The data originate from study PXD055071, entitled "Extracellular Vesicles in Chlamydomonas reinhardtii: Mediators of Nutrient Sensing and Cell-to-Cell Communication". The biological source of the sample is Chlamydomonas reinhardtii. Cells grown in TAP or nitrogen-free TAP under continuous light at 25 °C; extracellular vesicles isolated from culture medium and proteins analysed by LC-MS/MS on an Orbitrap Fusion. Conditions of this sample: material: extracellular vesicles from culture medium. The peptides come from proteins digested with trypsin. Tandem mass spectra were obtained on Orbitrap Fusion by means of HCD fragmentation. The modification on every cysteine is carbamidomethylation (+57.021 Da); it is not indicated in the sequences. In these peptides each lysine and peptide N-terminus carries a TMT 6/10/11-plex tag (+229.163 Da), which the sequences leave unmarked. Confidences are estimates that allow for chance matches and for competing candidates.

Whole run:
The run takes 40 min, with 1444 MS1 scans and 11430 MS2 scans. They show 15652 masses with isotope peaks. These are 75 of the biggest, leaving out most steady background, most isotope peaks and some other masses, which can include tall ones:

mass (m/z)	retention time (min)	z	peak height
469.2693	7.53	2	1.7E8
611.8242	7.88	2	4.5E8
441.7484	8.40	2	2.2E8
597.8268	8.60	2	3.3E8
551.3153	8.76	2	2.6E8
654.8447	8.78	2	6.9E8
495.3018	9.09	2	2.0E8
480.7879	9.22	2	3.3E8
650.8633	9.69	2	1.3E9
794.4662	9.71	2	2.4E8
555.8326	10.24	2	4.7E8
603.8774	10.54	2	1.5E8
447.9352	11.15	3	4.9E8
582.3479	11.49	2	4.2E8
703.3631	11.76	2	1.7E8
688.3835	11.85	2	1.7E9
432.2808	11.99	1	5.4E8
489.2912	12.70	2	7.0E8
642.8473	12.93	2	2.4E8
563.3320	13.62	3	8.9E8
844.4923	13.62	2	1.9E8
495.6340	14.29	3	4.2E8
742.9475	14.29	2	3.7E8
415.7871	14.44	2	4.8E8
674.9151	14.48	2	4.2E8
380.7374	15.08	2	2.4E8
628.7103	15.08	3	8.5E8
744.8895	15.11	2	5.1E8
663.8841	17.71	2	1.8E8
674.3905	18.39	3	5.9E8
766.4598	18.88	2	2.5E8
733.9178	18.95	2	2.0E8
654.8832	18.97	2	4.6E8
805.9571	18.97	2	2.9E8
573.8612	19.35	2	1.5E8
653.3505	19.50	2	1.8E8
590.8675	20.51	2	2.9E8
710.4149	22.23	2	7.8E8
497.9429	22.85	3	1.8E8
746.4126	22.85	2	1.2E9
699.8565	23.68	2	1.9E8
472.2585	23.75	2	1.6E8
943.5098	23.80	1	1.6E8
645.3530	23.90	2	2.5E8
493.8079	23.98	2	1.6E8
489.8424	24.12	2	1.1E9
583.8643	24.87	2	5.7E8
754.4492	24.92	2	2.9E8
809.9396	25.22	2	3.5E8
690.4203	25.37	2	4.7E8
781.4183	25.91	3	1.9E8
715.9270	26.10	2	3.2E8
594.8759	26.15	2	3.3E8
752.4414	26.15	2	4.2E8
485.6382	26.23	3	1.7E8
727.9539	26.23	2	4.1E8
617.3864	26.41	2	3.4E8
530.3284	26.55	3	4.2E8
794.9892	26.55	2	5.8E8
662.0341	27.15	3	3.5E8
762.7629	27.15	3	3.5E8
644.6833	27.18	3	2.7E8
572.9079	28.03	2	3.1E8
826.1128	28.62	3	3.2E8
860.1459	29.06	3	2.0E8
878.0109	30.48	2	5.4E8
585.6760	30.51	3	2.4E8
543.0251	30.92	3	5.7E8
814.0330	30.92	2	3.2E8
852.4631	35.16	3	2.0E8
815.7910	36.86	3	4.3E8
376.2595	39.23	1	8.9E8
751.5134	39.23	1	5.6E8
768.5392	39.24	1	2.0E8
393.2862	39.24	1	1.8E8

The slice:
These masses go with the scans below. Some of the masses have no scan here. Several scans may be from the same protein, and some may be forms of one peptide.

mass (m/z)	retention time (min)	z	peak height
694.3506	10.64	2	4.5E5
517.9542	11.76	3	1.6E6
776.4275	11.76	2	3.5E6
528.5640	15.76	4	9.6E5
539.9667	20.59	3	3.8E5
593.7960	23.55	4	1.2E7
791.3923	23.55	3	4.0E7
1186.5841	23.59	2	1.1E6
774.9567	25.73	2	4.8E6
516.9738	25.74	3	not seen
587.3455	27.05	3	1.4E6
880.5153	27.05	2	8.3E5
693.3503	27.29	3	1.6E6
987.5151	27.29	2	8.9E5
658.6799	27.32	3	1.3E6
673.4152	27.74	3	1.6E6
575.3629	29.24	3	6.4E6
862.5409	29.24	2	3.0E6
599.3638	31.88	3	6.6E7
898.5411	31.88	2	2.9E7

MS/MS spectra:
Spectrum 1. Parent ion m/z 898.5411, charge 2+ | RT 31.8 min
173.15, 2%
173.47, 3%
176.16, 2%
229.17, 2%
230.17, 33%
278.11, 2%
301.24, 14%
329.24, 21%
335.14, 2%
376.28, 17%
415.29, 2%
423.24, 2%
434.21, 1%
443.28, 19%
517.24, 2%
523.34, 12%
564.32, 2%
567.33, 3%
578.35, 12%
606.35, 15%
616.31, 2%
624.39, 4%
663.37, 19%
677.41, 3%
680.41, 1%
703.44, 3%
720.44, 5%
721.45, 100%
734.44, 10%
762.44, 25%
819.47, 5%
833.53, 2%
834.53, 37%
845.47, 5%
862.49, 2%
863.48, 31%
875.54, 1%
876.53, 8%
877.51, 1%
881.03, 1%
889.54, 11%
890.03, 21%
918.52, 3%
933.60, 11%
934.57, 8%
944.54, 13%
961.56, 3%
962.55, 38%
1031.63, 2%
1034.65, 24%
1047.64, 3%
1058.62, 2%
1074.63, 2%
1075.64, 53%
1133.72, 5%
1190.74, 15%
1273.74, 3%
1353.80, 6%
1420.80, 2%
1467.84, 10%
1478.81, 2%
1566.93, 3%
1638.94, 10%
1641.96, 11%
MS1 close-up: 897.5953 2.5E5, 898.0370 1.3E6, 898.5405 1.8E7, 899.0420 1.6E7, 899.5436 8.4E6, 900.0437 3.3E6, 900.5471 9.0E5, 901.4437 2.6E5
First choice: VNYGVTVLPTFK [very high]
Protein: Maltose/maltodextrin-binding periplasmic protein (malE, P0AEX9, Escherichia coli)
What each peak is: cleaved tag (230.17), internal NY (278.11), a1 (301.24), b1 (329.24), internal NYG (335.14), y1 (376.28), a2 (415.29), internal NYGV (434.21), b2 (443.28), y2 (523.34), a3 (578.35), b3 (606.35), y3 (624.39), b4 (663.37), y4-H2O (703.44), y4 (721.45), a5 (734.44), b5 (762.44), y5 (834.53), b6-H2O (845.47), b6 (863.48), precursor-H2O++ (889.54), precursor-NH3++ (890.03), y6 (933.60), b7-H2O (944.54), b7 (962.55), y7 (1034.65), a8 (1047.64), b8-NH3 (1058.62), b8 (1075.64), y8 (1133.72), y9 (1190.74), b10 (1273.74), y10 (1353.80), b11 (1420.80), y11 (1467.84)

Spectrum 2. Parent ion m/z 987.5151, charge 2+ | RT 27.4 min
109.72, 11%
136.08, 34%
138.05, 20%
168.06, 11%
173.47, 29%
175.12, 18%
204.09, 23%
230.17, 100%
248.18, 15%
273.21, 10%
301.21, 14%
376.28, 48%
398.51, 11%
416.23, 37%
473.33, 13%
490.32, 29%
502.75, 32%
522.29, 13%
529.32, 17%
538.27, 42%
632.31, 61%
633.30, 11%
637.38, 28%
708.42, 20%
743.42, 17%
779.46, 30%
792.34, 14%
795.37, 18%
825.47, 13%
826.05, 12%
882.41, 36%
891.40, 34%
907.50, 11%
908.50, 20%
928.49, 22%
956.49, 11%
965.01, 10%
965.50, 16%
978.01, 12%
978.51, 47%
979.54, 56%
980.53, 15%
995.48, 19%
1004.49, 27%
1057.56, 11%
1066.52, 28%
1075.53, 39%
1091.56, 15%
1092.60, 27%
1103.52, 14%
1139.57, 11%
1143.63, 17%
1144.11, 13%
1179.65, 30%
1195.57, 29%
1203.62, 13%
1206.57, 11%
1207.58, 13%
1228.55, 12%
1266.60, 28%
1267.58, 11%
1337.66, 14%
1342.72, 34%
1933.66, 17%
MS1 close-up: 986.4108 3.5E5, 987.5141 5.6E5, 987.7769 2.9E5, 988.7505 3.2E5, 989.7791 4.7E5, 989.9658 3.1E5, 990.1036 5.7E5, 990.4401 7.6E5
First choice: ADTDYSIAEAAFNK [very high]
Protein: Maltose/maltodextrin-binding periplasmic protein (malE, P0AEX9, Escherichia coli)
What each peak is: imm Y (136.08), cleaved tag (230.17), a1 (273.21), b1 (301.21), y1 (376.28), b2 (416.23), y2 (490.32), b4 (632.31), y3 (637.38), y4 (708.42), y5 (779.46), b5 (795.37), b6 (882.41), y6 (908.50), precursor-H2O++ (978.51), y7 (979.54), b7 (995.48), b8 (1066.52), y9 (1179.65), b9 (1195.57), b10 (1266.60), b11 (1337.66), y10 (1342.72)

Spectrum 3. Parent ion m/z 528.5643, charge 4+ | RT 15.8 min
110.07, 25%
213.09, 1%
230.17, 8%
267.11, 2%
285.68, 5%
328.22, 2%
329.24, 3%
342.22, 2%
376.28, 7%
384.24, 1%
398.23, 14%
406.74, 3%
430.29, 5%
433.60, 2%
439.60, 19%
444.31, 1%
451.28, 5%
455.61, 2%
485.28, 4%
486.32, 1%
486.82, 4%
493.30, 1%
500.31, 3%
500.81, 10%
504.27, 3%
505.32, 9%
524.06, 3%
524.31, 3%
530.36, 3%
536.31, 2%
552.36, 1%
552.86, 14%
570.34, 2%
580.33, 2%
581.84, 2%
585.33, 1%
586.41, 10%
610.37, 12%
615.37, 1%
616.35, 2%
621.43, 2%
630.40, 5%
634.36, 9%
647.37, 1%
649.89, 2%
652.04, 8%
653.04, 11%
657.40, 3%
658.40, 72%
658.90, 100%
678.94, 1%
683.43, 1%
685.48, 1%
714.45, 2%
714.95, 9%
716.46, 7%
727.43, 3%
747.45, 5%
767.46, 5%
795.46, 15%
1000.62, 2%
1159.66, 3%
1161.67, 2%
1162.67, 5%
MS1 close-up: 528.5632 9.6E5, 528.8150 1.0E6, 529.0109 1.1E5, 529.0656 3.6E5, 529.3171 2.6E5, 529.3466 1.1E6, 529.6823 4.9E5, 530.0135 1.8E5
First choice: VTVEHPDKLEEK [very high]
Protein: Maltose/maltodextrin-binding periplasmic protein (malE, P0AEX9, Escherichia coli)
What each peak is: imm H (110.07), internal PD (213.09), cleaved tag (230.17), internal EH (267.11), b1 (329.24), y1 (376.28), b5++ (398.23), b2 (430.29), y7+++ (439.60), b8+++ (455.61), y8+++ (485.28), b9+++ (493.30), b7++ (504.27), y2 (505.32), precursor-H2O++++ (524.06), precursor-NH3++++ (524.31), b10+++ (536.31), y5++ (552.86), internal PDK (570.34), y6++ (610.37), y3-H2O (616.35), a4 (630.40), y3 (634.36), y7-H2O++ (649.89), b4 (658.40), y7++ (658.90), internal PDKL (683.43), y8++ (727.43), y4 (747.45), a5 (767.46), b5 (795.46)

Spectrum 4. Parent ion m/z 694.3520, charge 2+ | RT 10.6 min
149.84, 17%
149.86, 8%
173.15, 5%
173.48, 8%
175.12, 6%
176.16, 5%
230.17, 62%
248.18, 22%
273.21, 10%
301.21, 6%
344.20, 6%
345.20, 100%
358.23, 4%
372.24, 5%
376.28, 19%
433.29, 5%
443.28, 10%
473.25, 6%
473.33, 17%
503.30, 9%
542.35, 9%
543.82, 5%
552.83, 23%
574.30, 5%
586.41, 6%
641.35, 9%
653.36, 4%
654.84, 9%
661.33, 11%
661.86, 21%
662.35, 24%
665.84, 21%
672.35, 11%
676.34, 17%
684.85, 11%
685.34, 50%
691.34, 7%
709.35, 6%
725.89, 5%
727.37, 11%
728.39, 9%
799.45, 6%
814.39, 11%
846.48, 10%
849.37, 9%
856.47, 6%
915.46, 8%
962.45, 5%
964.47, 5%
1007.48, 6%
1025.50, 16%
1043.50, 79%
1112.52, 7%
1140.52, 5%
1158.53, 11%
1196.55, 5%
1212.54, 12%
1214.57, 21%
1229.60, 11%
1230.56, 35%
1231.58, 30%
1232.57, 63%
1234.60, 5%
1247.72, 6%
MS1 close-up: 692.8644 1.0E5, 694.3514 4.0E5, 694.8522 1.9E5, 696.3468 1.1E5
First choice: unidentified

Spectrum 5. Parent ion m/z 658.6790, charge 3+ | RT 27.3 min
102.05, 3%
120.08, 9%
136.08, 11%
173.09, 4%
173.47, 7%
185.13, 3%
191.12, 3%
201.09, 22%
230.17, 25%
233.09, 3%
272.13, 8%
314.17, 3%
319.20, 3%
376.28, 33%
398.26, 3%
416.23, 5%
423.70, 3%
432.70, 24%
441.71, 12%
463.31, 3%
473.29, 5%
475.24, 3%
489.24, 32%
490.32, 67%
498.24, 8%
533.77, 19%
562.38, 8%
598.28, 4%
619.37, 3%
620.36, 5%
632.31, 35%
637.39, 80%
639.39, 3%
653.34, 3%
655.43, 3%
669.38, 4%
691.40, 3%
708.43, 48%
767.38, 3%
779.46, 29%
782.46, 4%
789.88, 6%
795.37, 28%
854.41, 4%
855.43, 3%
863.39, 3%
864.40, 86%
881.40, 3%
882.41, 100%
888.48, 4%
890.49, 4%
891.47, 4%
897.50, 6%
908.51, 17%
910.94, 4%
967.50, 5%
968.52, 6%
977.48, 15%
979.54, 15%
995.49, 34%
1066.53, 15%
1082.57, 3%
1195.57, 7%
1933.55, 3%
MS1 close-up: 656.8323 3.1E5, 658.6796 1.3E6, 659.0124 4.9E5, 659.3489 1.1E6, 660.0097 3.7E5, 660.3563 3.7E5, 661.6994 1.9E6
The same neutral mass as scan 2, in a different charge state and at about the same time. The peaks in common include that scan's b9, y1, y2, y3, y4, y5, y6 and y7.
First choice: ADTDYSIAEAAFNK [very high]
Protein: Maltose/maltodextrin-binding periplasmic protein (malE, P0AEX9, Escherichia coli)
What each peak is: imm E (102.05), imm F (120.08), imm Y (136.08), internal AE-CO (173.09), internal IA (185.13), internal AE (201.09), cleaved tag (230.17), internal AEA (272.13), internal IAE (314.17), y3++ (319.20), y1 (376.28), b2 (416.23), y2-NH3 (473.29), y2 (490.32), y3-NH3 (620.36), b4 (632.31), y3 (637.39), y4-NH3 (691.40), y4 (708.43), a5 (767.38), y5 (779.46), b5 (795.37), a6 (854.41), b6-H2O (864.40), b6 (882.41), y6-H2O (890.49), y6-NH3 (891.47), y6 (908.51), a7 (967.50), b7-H2O (977.48), y7 (979.54), b7 (995.49), b8 (1066.53), b9 (1195.57)

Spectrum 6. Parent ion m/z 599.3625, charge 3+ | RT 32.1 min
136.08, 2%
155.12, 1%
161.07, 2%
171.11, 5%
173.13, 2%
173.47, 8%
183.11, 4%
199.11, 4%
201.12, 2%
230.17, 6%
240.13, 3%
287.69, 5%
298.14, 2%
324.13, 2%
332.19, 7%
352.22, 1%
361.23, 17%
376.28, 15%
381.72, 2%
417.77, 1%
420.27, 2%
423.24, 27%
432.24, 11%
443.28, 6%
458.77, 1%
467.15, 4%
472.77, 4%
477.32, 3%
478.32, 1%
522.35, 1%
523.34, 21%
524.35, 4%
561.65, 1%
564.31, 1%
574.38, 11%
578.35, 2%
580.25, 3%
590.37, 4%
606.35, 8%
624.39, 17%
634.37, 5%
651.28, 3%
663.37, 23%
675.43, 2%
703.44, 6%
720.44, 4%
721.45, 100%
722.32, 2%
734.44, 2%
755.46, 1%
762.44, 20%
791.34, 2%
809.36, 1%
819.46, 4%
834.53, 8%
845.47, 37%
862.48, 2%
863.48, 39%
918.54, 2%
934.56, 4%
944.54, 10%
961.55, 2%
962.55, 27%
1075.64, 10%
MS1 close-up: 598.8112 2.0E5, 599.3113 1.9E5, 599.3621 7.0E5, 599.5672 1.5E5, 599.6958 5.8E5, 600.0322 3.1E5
The same neutral mass as scan 1, in a different charge state and at about the same time. Shared peaks include that scan's b6, b7, b8, y1, y2, y3, y4 and y5.
First choice: VNYGVTVLPTFK [very high]
Protein: Maltose/maltodextrin-binding periplasmic protein (malE, P0AEX9, Escherichia coli)
What each peak is: imm Y (136.08), internal PT-CO (171.11), internal VT-CO (173.13), internal VT-H2O (183.11), internal PT (199.11), internal VT (201.12), cleaved tag (230.17), y4-H2O++ (352.22), y4++ (361.23), y1 (376.28), y5++ (417.77), b2 (443.28), y2 (523.34), a3 (578.35), b3 (606.35), y3 (624.39), b4 (663.37), y4-H2O (703.44), y4 (721.45), a5 (734.44), b5 (762.44), y5 (834.53), b6-H2O (845.47), b6 (863.48), a7 (934.56), b7-H2O (944.54), b7 (962.55), b8 (1075.64)

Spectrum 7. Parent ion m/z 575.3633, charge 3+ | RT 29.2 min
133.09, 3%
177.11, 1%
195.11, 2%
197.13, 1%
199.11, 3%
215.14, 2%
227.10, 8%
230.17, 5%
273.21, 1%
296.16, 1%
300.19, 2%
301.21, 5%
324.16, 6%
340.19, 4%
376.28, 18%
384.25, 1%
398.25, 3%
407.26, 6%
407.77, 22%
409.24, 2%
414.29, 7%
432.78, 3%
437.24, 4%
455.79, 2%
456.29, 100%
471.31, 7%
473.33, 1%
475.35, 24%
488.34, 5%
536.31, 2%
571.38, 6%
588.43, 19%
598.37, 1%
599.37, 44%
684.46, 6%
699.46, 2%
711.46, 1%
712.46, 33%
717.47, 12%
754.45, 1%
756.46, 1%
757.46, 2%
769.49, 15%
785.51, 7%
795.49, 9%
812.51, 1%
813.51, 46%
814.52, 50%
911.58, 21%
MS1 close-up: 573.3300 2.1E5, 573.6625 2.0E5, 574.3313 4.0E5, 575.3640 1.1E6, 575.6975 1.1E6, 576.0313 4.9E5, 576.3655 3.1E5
First choice: ALGQLTPPEIVK [very high]
Protein: phosphopyruvate hydratase (CHLRE_12g513200v5, A8JH98)
What each peak is: internal PP (195.11), internal LT-H2O (197.13), internal TP (199.11), internal LT (215.14), internal PE (227.10), cleaved tag (230.17), a1 (273.21), internal TPP (296.16), b1 (301.21), internal PPE (324.16), internal PEI (340.19), y1 (376.28), y5++ (407.77), internal LTPP (409.24), b2 (414.29), internal PPEI (437.24), y6++ (456.29), b3 (471.31), y2 (475.35), internal PPEIV (536.31), a4 (571.38), y3 (588.43), b4 (599.37), a5 (684.46), y4-H2O (699.46), b5 (712.46), y4 (717.47), a6 (785.51), b6-H2O (795.49), b6 (813.51), y5 (814.52), y6 (911.58)

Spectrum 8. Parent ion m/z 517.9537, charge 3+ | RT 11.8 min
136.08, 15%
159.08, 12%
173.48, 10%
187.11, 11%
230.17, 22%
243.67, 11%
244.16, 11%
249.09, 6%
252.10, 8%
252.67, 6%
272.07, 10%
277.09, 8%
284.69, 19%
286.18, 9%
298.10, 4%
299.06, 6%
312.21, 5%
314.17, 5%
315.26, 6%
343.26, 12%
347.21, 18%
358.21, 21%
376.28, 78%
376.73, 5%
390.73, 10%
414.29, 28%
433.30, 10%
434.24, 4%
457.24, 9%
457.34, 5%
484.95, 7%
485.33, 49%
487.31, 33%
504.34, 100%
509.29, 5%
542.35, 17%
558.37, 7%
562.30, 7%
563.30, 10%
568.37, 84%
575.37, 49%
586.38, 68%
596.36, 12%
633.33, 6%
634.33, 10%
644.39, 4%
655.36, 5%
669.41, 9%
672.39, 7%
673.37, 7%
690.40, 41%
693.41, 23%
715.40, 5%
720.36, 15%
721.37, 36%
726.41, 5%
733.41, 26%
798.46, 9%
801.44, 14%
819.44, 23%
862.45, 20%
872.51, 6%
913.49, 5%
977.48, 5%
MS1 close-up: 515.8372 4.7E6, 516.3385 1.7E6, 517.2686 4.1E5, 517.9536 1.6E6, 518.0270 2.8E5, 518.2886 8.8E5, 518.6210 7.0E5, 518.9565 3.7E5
First choice: IAATM[Oxidation]EN[Deamidated]AQK [very high]
Protein: Maltose/maltodextrin-binding periplasmic protein (malE, P0AEX9, Escherichia coli)
What each peak is: cleaved tag (230.17), y2-NH3++ (244.16), internal TM[Oxidation] (249.09), y2++ (252.67), internal M[Oxidation]E (277.09), a1 (315.26), b1 (343.26), y1 (376.28), b2 (414.29), a3 (457.34), b3 (485.33), y2-NH3 (487.31), y2 (504.34), b4-H2O (568.37), y3 (575.37), b4 (586.38), b5-CH4SO (669.41), y4-NH3 (673.37), y4 (690.40), b5-H2O (715.40), b5 (733.41), b6-CH4SO (798.46), y5-H2O (801.44), y5 (819.44), b6 (862.45), b7-CH4SO (913.49), b7 (977.48)

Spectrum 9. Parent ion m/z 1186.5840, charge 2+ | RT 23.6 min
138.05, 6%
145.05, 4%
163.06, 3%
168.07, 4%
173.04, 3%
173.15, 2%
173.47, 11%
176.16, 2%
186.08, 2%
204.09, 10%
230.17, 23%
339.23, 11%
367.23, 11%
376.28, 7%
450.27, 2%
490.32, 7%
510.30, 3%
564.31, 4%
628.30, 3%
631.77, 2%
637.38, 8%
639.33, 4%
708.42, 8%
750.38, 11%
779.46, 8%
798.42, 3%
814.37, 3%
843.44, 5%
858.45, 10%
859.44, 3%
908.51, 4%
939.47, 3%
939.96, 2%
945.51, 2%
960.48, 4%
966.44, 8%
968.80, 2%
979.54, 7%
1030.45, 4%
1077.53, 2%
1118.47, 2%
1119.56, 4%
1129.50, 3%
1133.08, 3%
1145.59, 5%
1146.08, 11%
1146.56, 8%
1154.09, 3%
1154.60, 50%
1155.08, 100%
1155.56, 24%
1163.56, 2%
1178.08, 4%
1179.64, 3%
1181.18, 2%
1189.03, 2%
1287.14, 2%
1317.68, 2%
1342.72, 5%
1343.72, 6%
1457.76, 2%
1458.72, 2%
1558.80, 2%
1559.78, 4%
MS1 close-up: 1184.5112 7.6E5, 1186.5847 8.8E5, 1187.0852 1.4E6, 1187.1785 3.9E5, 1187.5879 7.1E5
Against scan 2, the neutral mass is about 398.14 Da heavier. Shared peaks include scan 2's y2, y3, y4, y5, y6, y7, y9 and y10. Moved by the same mass: that scan's b2 to 814.37 (b5 here), b4 to 1030.45 (b7 here).
First choice: HM[Oxidation]NADTDYSIAEAAFNK [very high]
Protein: Maltose/maltodextrin-binding periplasmic protein (malE, P0AEX9, Escherichia coli)
What each peak is: cleaved tag (230.17), a1 (339.23), b1 (367.23), y1 (376.28), b2-CH4SO (450.27), y2 (490.32), b3-CH4SO (564.31), b3 (628.30), b9-H2O++ (631.77), y3 (637.38), y4 (708.42), b5-CH4SO (750.38), y5 (779.46), b5 (814.37), y6 (908.51), y7 (979.54), b7 (1030.45), precursor-NH3++ (1178.08), y9 (1179.64), y10 (1342.72), y10 M+1 (1343.72), y11 (1457.76), y12 (1558.80)

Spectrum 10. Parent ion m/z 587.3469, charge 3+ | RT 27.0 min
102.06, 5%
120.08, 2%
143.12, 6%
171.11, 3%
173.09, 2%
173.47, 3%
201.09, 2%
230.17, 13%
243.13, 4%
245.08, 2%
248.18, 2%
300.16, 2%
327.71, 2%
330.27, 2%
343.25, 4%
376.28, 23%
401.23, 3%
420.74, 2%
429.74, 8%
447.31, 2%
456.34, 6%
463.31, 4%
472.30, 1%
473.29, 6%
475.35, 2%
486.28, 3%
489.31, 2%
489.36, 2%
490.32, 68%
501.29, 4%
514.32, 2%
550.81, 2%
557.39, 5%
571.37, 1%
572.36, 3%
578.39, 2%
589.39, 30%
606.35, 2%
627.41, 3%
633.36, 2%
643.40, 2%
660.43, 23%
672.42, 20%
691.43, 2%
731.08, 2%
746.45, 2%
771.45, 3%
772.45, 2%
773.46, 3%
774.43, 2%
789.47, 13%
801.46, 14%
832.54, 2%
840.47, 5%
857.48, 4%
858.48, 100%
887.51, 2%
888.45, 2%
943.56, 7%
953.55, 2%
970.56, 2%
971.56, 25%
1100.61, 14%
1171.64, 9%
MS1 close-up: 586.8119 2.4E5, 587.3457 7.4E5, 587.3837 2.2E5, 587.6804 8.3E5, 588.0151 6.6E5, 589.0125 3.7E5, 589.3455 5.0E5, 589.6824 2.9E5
First choice: LLTDEGLEAVNK [very high]
Protein: Maltose/maltodextrin-binding periplasmic protein (malE, P0AEX9, Escherichia coli)
What each peak is: imm E (102.06), internal GL-CO (143.12), internal GL (171.11), internal EA-CO (173.09), internal EA (201.09), cleaved tag (230.17), internal LE (243.13), internal DE (245.08), internal EGL (300.16), b1 (343.25), y1 (376.28), b2 (456.34), y2-NH3 (473.29), y2 (490.32), b3 (557.39), y3-NH3 (572.36), y3 (589.39), y4-NH3 (643.40), y4 (660.43), b4 (672.42), y5-H2O (771.45), y5-NH3 (772.45), a5 (773.46), y5 (789.47), b5 (801.46), b6-H2O (840.47), b6 (858.48), a7 (943.56), b7-H2O (953.55), b7 (971.56), b8 (1100.61), b9 (1171.64)

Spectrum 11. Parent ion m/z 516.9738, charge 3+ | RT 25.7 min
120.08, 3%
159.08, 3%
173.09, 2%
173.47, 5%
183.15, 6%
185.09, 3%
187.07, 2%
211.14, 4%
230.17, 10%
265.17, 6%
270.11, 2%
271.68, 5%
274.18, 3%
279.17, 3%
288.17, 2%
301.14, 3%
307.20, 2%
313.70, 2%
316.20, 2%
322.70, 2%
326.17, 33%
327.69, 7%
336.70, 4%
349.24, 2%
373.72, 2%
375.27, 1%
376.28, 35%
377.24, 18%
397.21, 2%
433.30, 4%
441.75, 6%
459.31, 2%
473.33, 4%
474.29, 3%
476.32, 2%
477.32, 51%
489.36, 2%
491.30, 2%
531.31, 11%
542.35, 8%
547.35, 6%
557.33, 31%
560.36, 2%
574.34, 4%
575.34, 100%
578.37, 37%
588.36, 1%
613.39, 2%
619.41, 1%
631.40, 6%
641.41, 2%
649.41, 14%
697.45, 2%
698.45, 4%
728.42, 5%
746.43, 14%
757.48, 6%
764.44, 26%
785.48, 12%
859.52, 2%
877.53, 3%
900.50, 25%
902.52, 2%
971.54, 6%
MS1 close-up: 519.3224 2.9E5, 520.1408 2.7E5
First choice: FPTPLDATTK [very high]
Protein: aspartate-semialdehyde dehydrogenase (CHLRE_09g389689v5, A8J173)
What each peak is: imm F (120.08), internal DA-CO (159.08), internal AT (173.09), internal PL-CO (183.15), internal DA (187.07), internal PL (211.14), cleaved tag (230.17), y4-H2O++ (316.20), internal PLD (326.17), a1 (349.24), y5-H2O++ (373.72), y1 (376.28), b1 (377.24), internal PLDA (397.21), y2-H2O (459.31), b2 (474.29), y2 (477.32), a3 (547.35), b3-H2O (557.33), y3-H2O (560.36), b3 (575.34), y3 (578.37), y4-H2O (631.40), y4 (649.41), y5-H2O (746.43), a5 (757.48), y5 (764.44), b5 (785.48), y6-H2O (859.52), b6 (900.50), b7 (971.54)

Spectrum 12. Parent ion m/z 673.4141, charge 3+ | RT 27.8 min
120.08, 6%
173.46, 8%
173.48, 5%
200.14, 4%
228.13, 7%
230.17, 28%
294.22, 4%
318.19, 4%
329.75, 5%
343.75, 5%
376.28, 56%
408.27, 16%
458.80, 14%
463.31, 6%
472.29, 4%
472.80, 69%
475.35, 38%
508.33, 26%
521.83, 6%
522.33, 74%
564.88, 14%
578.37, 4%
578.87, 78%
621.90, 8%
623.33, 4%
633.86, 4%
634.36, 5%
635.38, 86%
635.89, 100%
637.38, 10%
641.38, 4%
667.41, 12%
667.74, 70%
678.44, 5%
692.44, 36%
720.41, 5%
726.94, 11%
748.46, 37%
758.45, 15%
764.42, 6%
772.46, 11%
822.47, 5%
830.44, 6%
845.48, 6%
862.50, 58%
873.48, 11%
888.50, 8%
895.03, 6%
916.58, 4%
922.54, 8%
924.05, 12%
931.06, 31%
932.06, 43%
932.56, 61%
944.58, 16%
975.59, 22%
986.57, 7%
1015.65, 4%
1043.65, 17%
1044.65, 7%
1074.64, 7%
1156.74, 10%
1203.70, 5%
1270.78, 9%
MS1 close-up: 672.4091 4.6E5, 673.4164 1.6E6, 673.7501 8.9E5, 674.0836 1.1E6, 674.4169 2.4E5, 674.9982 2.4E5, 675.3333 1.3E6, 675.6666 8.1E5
First choice: KVEEVLNLCVK [very high]
Protein: phosphopyruvate hydratase (CHLRE_12g513200v5, A8JH98)
What each peak is: internal LN-CO (200.14), internal LN (228.13), cleaved tag (230.17), b1++ (294.22), y3++ (318.19), b2++ (343.75), y1 (376.28), b3++ (408.27), b4++ (472.80), y2 (475.35), b5++ (522.33), b6++ (578.87), y3 (635.38), b7++ (635.89), precursor-H2O+++ (667.41), precursor-NH3+++ (667.74), b8++ (692.44), y4 (748.46), b9++ (772.46), y5-NH3 (845.48), y5 (862.50), a4 (916.58), b4 (944.58), y6 (975.59), b5 (1043.65), b6 (1156.74), y8 (1203.70), b7 (1270.78)

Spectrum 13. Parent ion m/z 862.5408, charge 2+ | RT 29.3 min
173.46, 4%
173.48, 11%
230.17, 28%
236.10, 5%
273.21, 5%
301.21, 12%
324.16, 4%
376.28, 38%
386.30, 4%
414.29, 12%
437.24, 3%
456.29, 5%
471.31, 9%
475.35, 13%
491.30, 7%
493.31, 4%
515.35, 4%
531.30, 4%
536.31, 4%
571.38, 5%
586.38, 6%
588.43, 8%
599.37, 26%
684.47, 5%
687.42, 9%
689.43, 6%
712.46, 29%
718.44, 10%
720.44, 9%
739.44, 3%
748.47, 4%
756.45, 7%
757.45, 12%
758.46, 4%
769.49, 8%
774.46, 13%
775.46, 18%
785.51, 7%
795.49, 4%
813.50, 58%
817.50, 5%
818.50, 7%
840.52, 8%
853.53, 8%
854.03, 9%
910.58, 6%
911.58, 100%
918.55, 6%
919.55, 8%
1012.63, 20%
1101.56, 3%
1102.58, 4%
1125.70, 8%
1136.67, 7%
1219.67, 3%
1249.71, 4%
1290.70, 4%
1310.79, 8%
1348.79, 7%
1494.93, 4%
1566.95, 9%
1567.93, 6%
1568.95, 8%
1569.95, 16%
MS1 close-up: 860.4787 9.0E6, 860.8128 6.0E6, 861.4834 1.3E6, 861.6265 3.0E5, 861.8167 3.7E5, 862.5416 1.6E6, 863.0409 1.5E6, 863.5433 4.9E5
The same neutral mass as scan 7, at another charge and at about the same time. Recurring here: scan 7's b4, b5, b6, y1, y2, y3, y6 and y6++.
First choice: ALGQLTPPEIVK [very high]
Protein: phosphopyruvate hydratase (CHLRE_12g513200v5, A8JH98)
What each peak is: cleaved tag (230.17), a1 (273.21), b1 (301.21), internal PPE (324.16), y1 (376.28), a2 (386.30), b2 (414.29), internal PPEI (437.24), y6++ (456.29), b3 (471.31), y2 (475.35), internal PPEIV (536.31), a4 (571.38), y3 (588.43), b4 (599.37), b5 (712.46), a6 (785.51), b6-H2O (795.49), b6 (813.50), precursor-H2O++ (853.53), precursor-NH3++ (854.03), y6 (911.58), y7 (1012.63), y8 (1125.70), b9 (1136.67), b10 (1249.71), y10 (1310.79), b11 (1348.79)

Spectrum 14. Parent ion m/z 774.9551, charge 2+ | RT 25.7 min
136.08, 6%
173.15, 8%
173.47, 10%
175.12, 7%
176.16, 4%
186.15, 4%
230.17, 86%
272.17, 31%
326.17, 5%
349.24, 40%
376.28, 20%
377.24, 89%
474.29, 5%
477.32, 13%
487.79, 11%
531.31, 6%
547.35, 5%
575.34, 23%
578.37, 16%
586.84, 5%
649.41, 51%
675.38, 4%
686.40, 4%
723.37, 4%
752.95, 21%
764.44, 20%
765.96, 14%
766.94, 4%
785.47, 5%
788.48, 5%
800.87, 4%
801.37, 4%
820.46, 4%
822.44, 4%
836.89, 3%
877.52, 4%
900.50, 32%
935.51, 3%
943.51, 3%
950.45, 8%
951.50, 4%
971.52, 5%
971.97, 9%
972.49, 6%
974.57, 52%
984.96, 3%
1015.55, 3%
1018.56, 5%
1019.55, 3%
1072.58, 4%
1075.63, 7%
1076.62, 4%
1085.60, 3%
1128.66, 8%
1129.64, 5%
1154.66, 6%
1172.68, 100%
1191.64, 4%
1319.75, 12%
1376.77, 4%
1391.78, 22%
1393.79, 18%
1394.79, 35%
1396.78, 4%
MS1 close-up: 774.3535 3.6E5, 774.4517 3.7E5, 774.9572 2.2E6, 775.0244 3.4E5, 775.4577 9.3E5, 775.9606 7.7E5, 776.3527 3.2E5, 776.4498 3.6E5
Same neutral mass as scan 11, at another charge and at about the same time. Shared peaks include scan 11's b3, b5, b6, y1, y2, y3, y4 and y5.
First choice: FPTPLDATTK [very high]
Protein: aspartate-semialdehyde dehydrogenase (CHLRE_09g389689v5, A8J173)
What each peak is: cleaved tag (230.17), internal PLD (326.17), a1 (349.24), y1 (376.28), b1 (377.24), b2 (474.29), y2 (477.32), y7++ (487.79), a3 (547.35), b3 (575.34), y3 (578.37), y9++ (586.84), y4 (649.41), y5 (764.44), precursor-H2O++ (765.96), b5 (785.47), y6 (877.52), b6 (900.50), y7 (974.57), b8 (1072.58), y9-H2O (1154.66), y9 (1172.68)

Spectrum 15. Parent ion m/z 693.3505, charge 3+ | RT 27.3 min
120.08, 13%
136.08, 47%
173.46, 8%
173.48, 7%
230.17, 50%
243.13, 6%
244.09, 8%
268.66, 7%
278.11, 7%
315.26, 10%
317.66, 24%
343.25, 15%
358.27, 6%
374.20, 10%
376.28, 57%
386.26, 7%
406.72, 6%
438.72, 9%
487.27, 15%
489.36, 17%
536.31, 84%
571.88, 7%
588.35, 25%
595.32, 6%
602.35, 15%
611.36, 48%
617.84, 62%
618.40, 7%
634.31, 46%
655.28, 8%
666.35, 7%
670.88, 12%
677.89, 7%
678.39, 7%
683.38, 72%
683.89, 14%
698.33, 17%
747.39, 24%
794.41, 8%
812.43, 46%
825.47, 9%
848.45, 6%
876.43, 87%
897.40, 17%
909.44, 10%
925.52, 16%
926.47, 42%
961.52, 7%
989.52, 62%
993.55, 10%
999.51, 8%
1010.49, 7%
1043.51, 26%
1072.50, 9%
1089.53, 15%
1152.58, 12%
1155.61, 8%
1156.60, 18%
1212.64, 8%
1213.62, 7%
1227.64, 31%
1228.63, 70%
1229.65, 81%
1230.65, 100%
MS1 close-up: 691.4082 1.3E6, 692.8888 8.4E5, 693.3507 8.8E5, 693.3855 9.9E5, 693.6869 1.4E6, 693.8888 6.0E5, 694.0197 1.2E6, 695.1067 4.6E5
First choice: EQM[Oxidation]LELYNEFCK [very high]
Protein: phosphopyruvate hydratase (CHLRE_12g513200v5, A8JH98)
What each peak is: imm F (120.08), imm Y (136.08), cleaved tag (230.17), internal LE (243.13), internal NE (244.09), y2++ (268.66), internal YN (278.11), y1-H2O (358.27), y1 (376.28), b2 (487.27), y2 (536.31), b3 (634.31), y3-NH3 (666.35), y3 (683.38), b4 (747.39), y4-H2O (794.41), y4 (812.43), a5 (848.45), b5 (876.43), y5-NH3 (909.44), b6-CH4SO (925.52), y5 (926.47), a6 (961.52), b6 (989.52), y6-NH3 (1072.50), y6 (1089.53), b7 (1152.58)

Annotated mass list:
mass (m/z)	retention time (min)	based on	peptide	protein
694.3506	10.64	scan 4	unassigned	-
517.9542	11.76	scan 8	IAATM[Oxidation]EN[Deamidated]AQK	malE
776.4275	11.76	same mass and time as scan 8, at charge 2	IAATM[Oxidation]EN[Deamidated]AQK	malE
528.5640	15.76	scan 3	VTVEHPDKLEEK	malE
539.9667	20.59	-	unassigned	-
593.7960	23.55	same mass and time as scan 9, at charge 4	HM[Oxidation]NADTDYSIAEAAFNK	malE
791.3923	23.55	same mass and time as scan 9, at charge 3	HM[Oxidation]NADTDYSIAEAAFNK	malE
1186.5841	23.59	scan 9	HM[Oxidation]NADTDYSIAEAAFNK	malE
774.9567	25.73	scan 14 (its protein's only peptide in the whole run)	FPTPLDATTK	aspartate-semialdehyde dehydrogenase (A8J173) (rests on one peptide)
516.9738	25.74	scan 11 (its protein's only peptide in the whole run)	FPTPLDATTK	aspartate-semialdehyde dehydrogenase (A8J173) (rests on one peptide)
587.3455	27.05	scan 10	LLTDEGLEAVNK	malE
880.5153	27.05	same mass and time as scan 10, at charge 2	LLTDEGLEAVNK	malE
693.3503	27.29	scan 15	EQM[Oxidation]LELYNEFCK	phosphopyruvate hydratase (A8JH98)
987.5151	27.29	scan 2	ADTDYSIAEAAFNK	malE
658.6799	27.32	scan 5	ADTDYSIAEAAFNK	malE
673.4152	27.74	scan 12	KVEEVLNLCVK	phosphopyruvate hydratase (A8JH98)
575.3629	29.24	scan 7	ALGQLTPPEIVK	phosphopyruvate hydratase (A8JH98)
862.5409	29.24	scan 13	ALGQLTPPEIVK	phosphopyruvate hydratase (A8JH98)
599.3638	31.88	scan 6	VNYGVTVLPTFK	malE
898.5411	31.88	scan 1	VNYGVTVLPTFK	malE

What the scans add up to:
- Scans 1, 2, 3, 5, 6, 8, 9 and 10: 6 peptides of Maltose/maltodextrin-binding periplasmic protein (malE, P0AEX9, Escherichia coli). These scans cover residues 61-72, 229-245, 266-277, 310-321 and 343-352 of its 396 residues.
- Scans 7, 12, 13 and 15: 3 peptides of phosphopyruvate hydratase (CHLRE_12g513200v5, A8JH98). These scans cover residues 15-25, 38-49 and 318-329 of its 477 residues.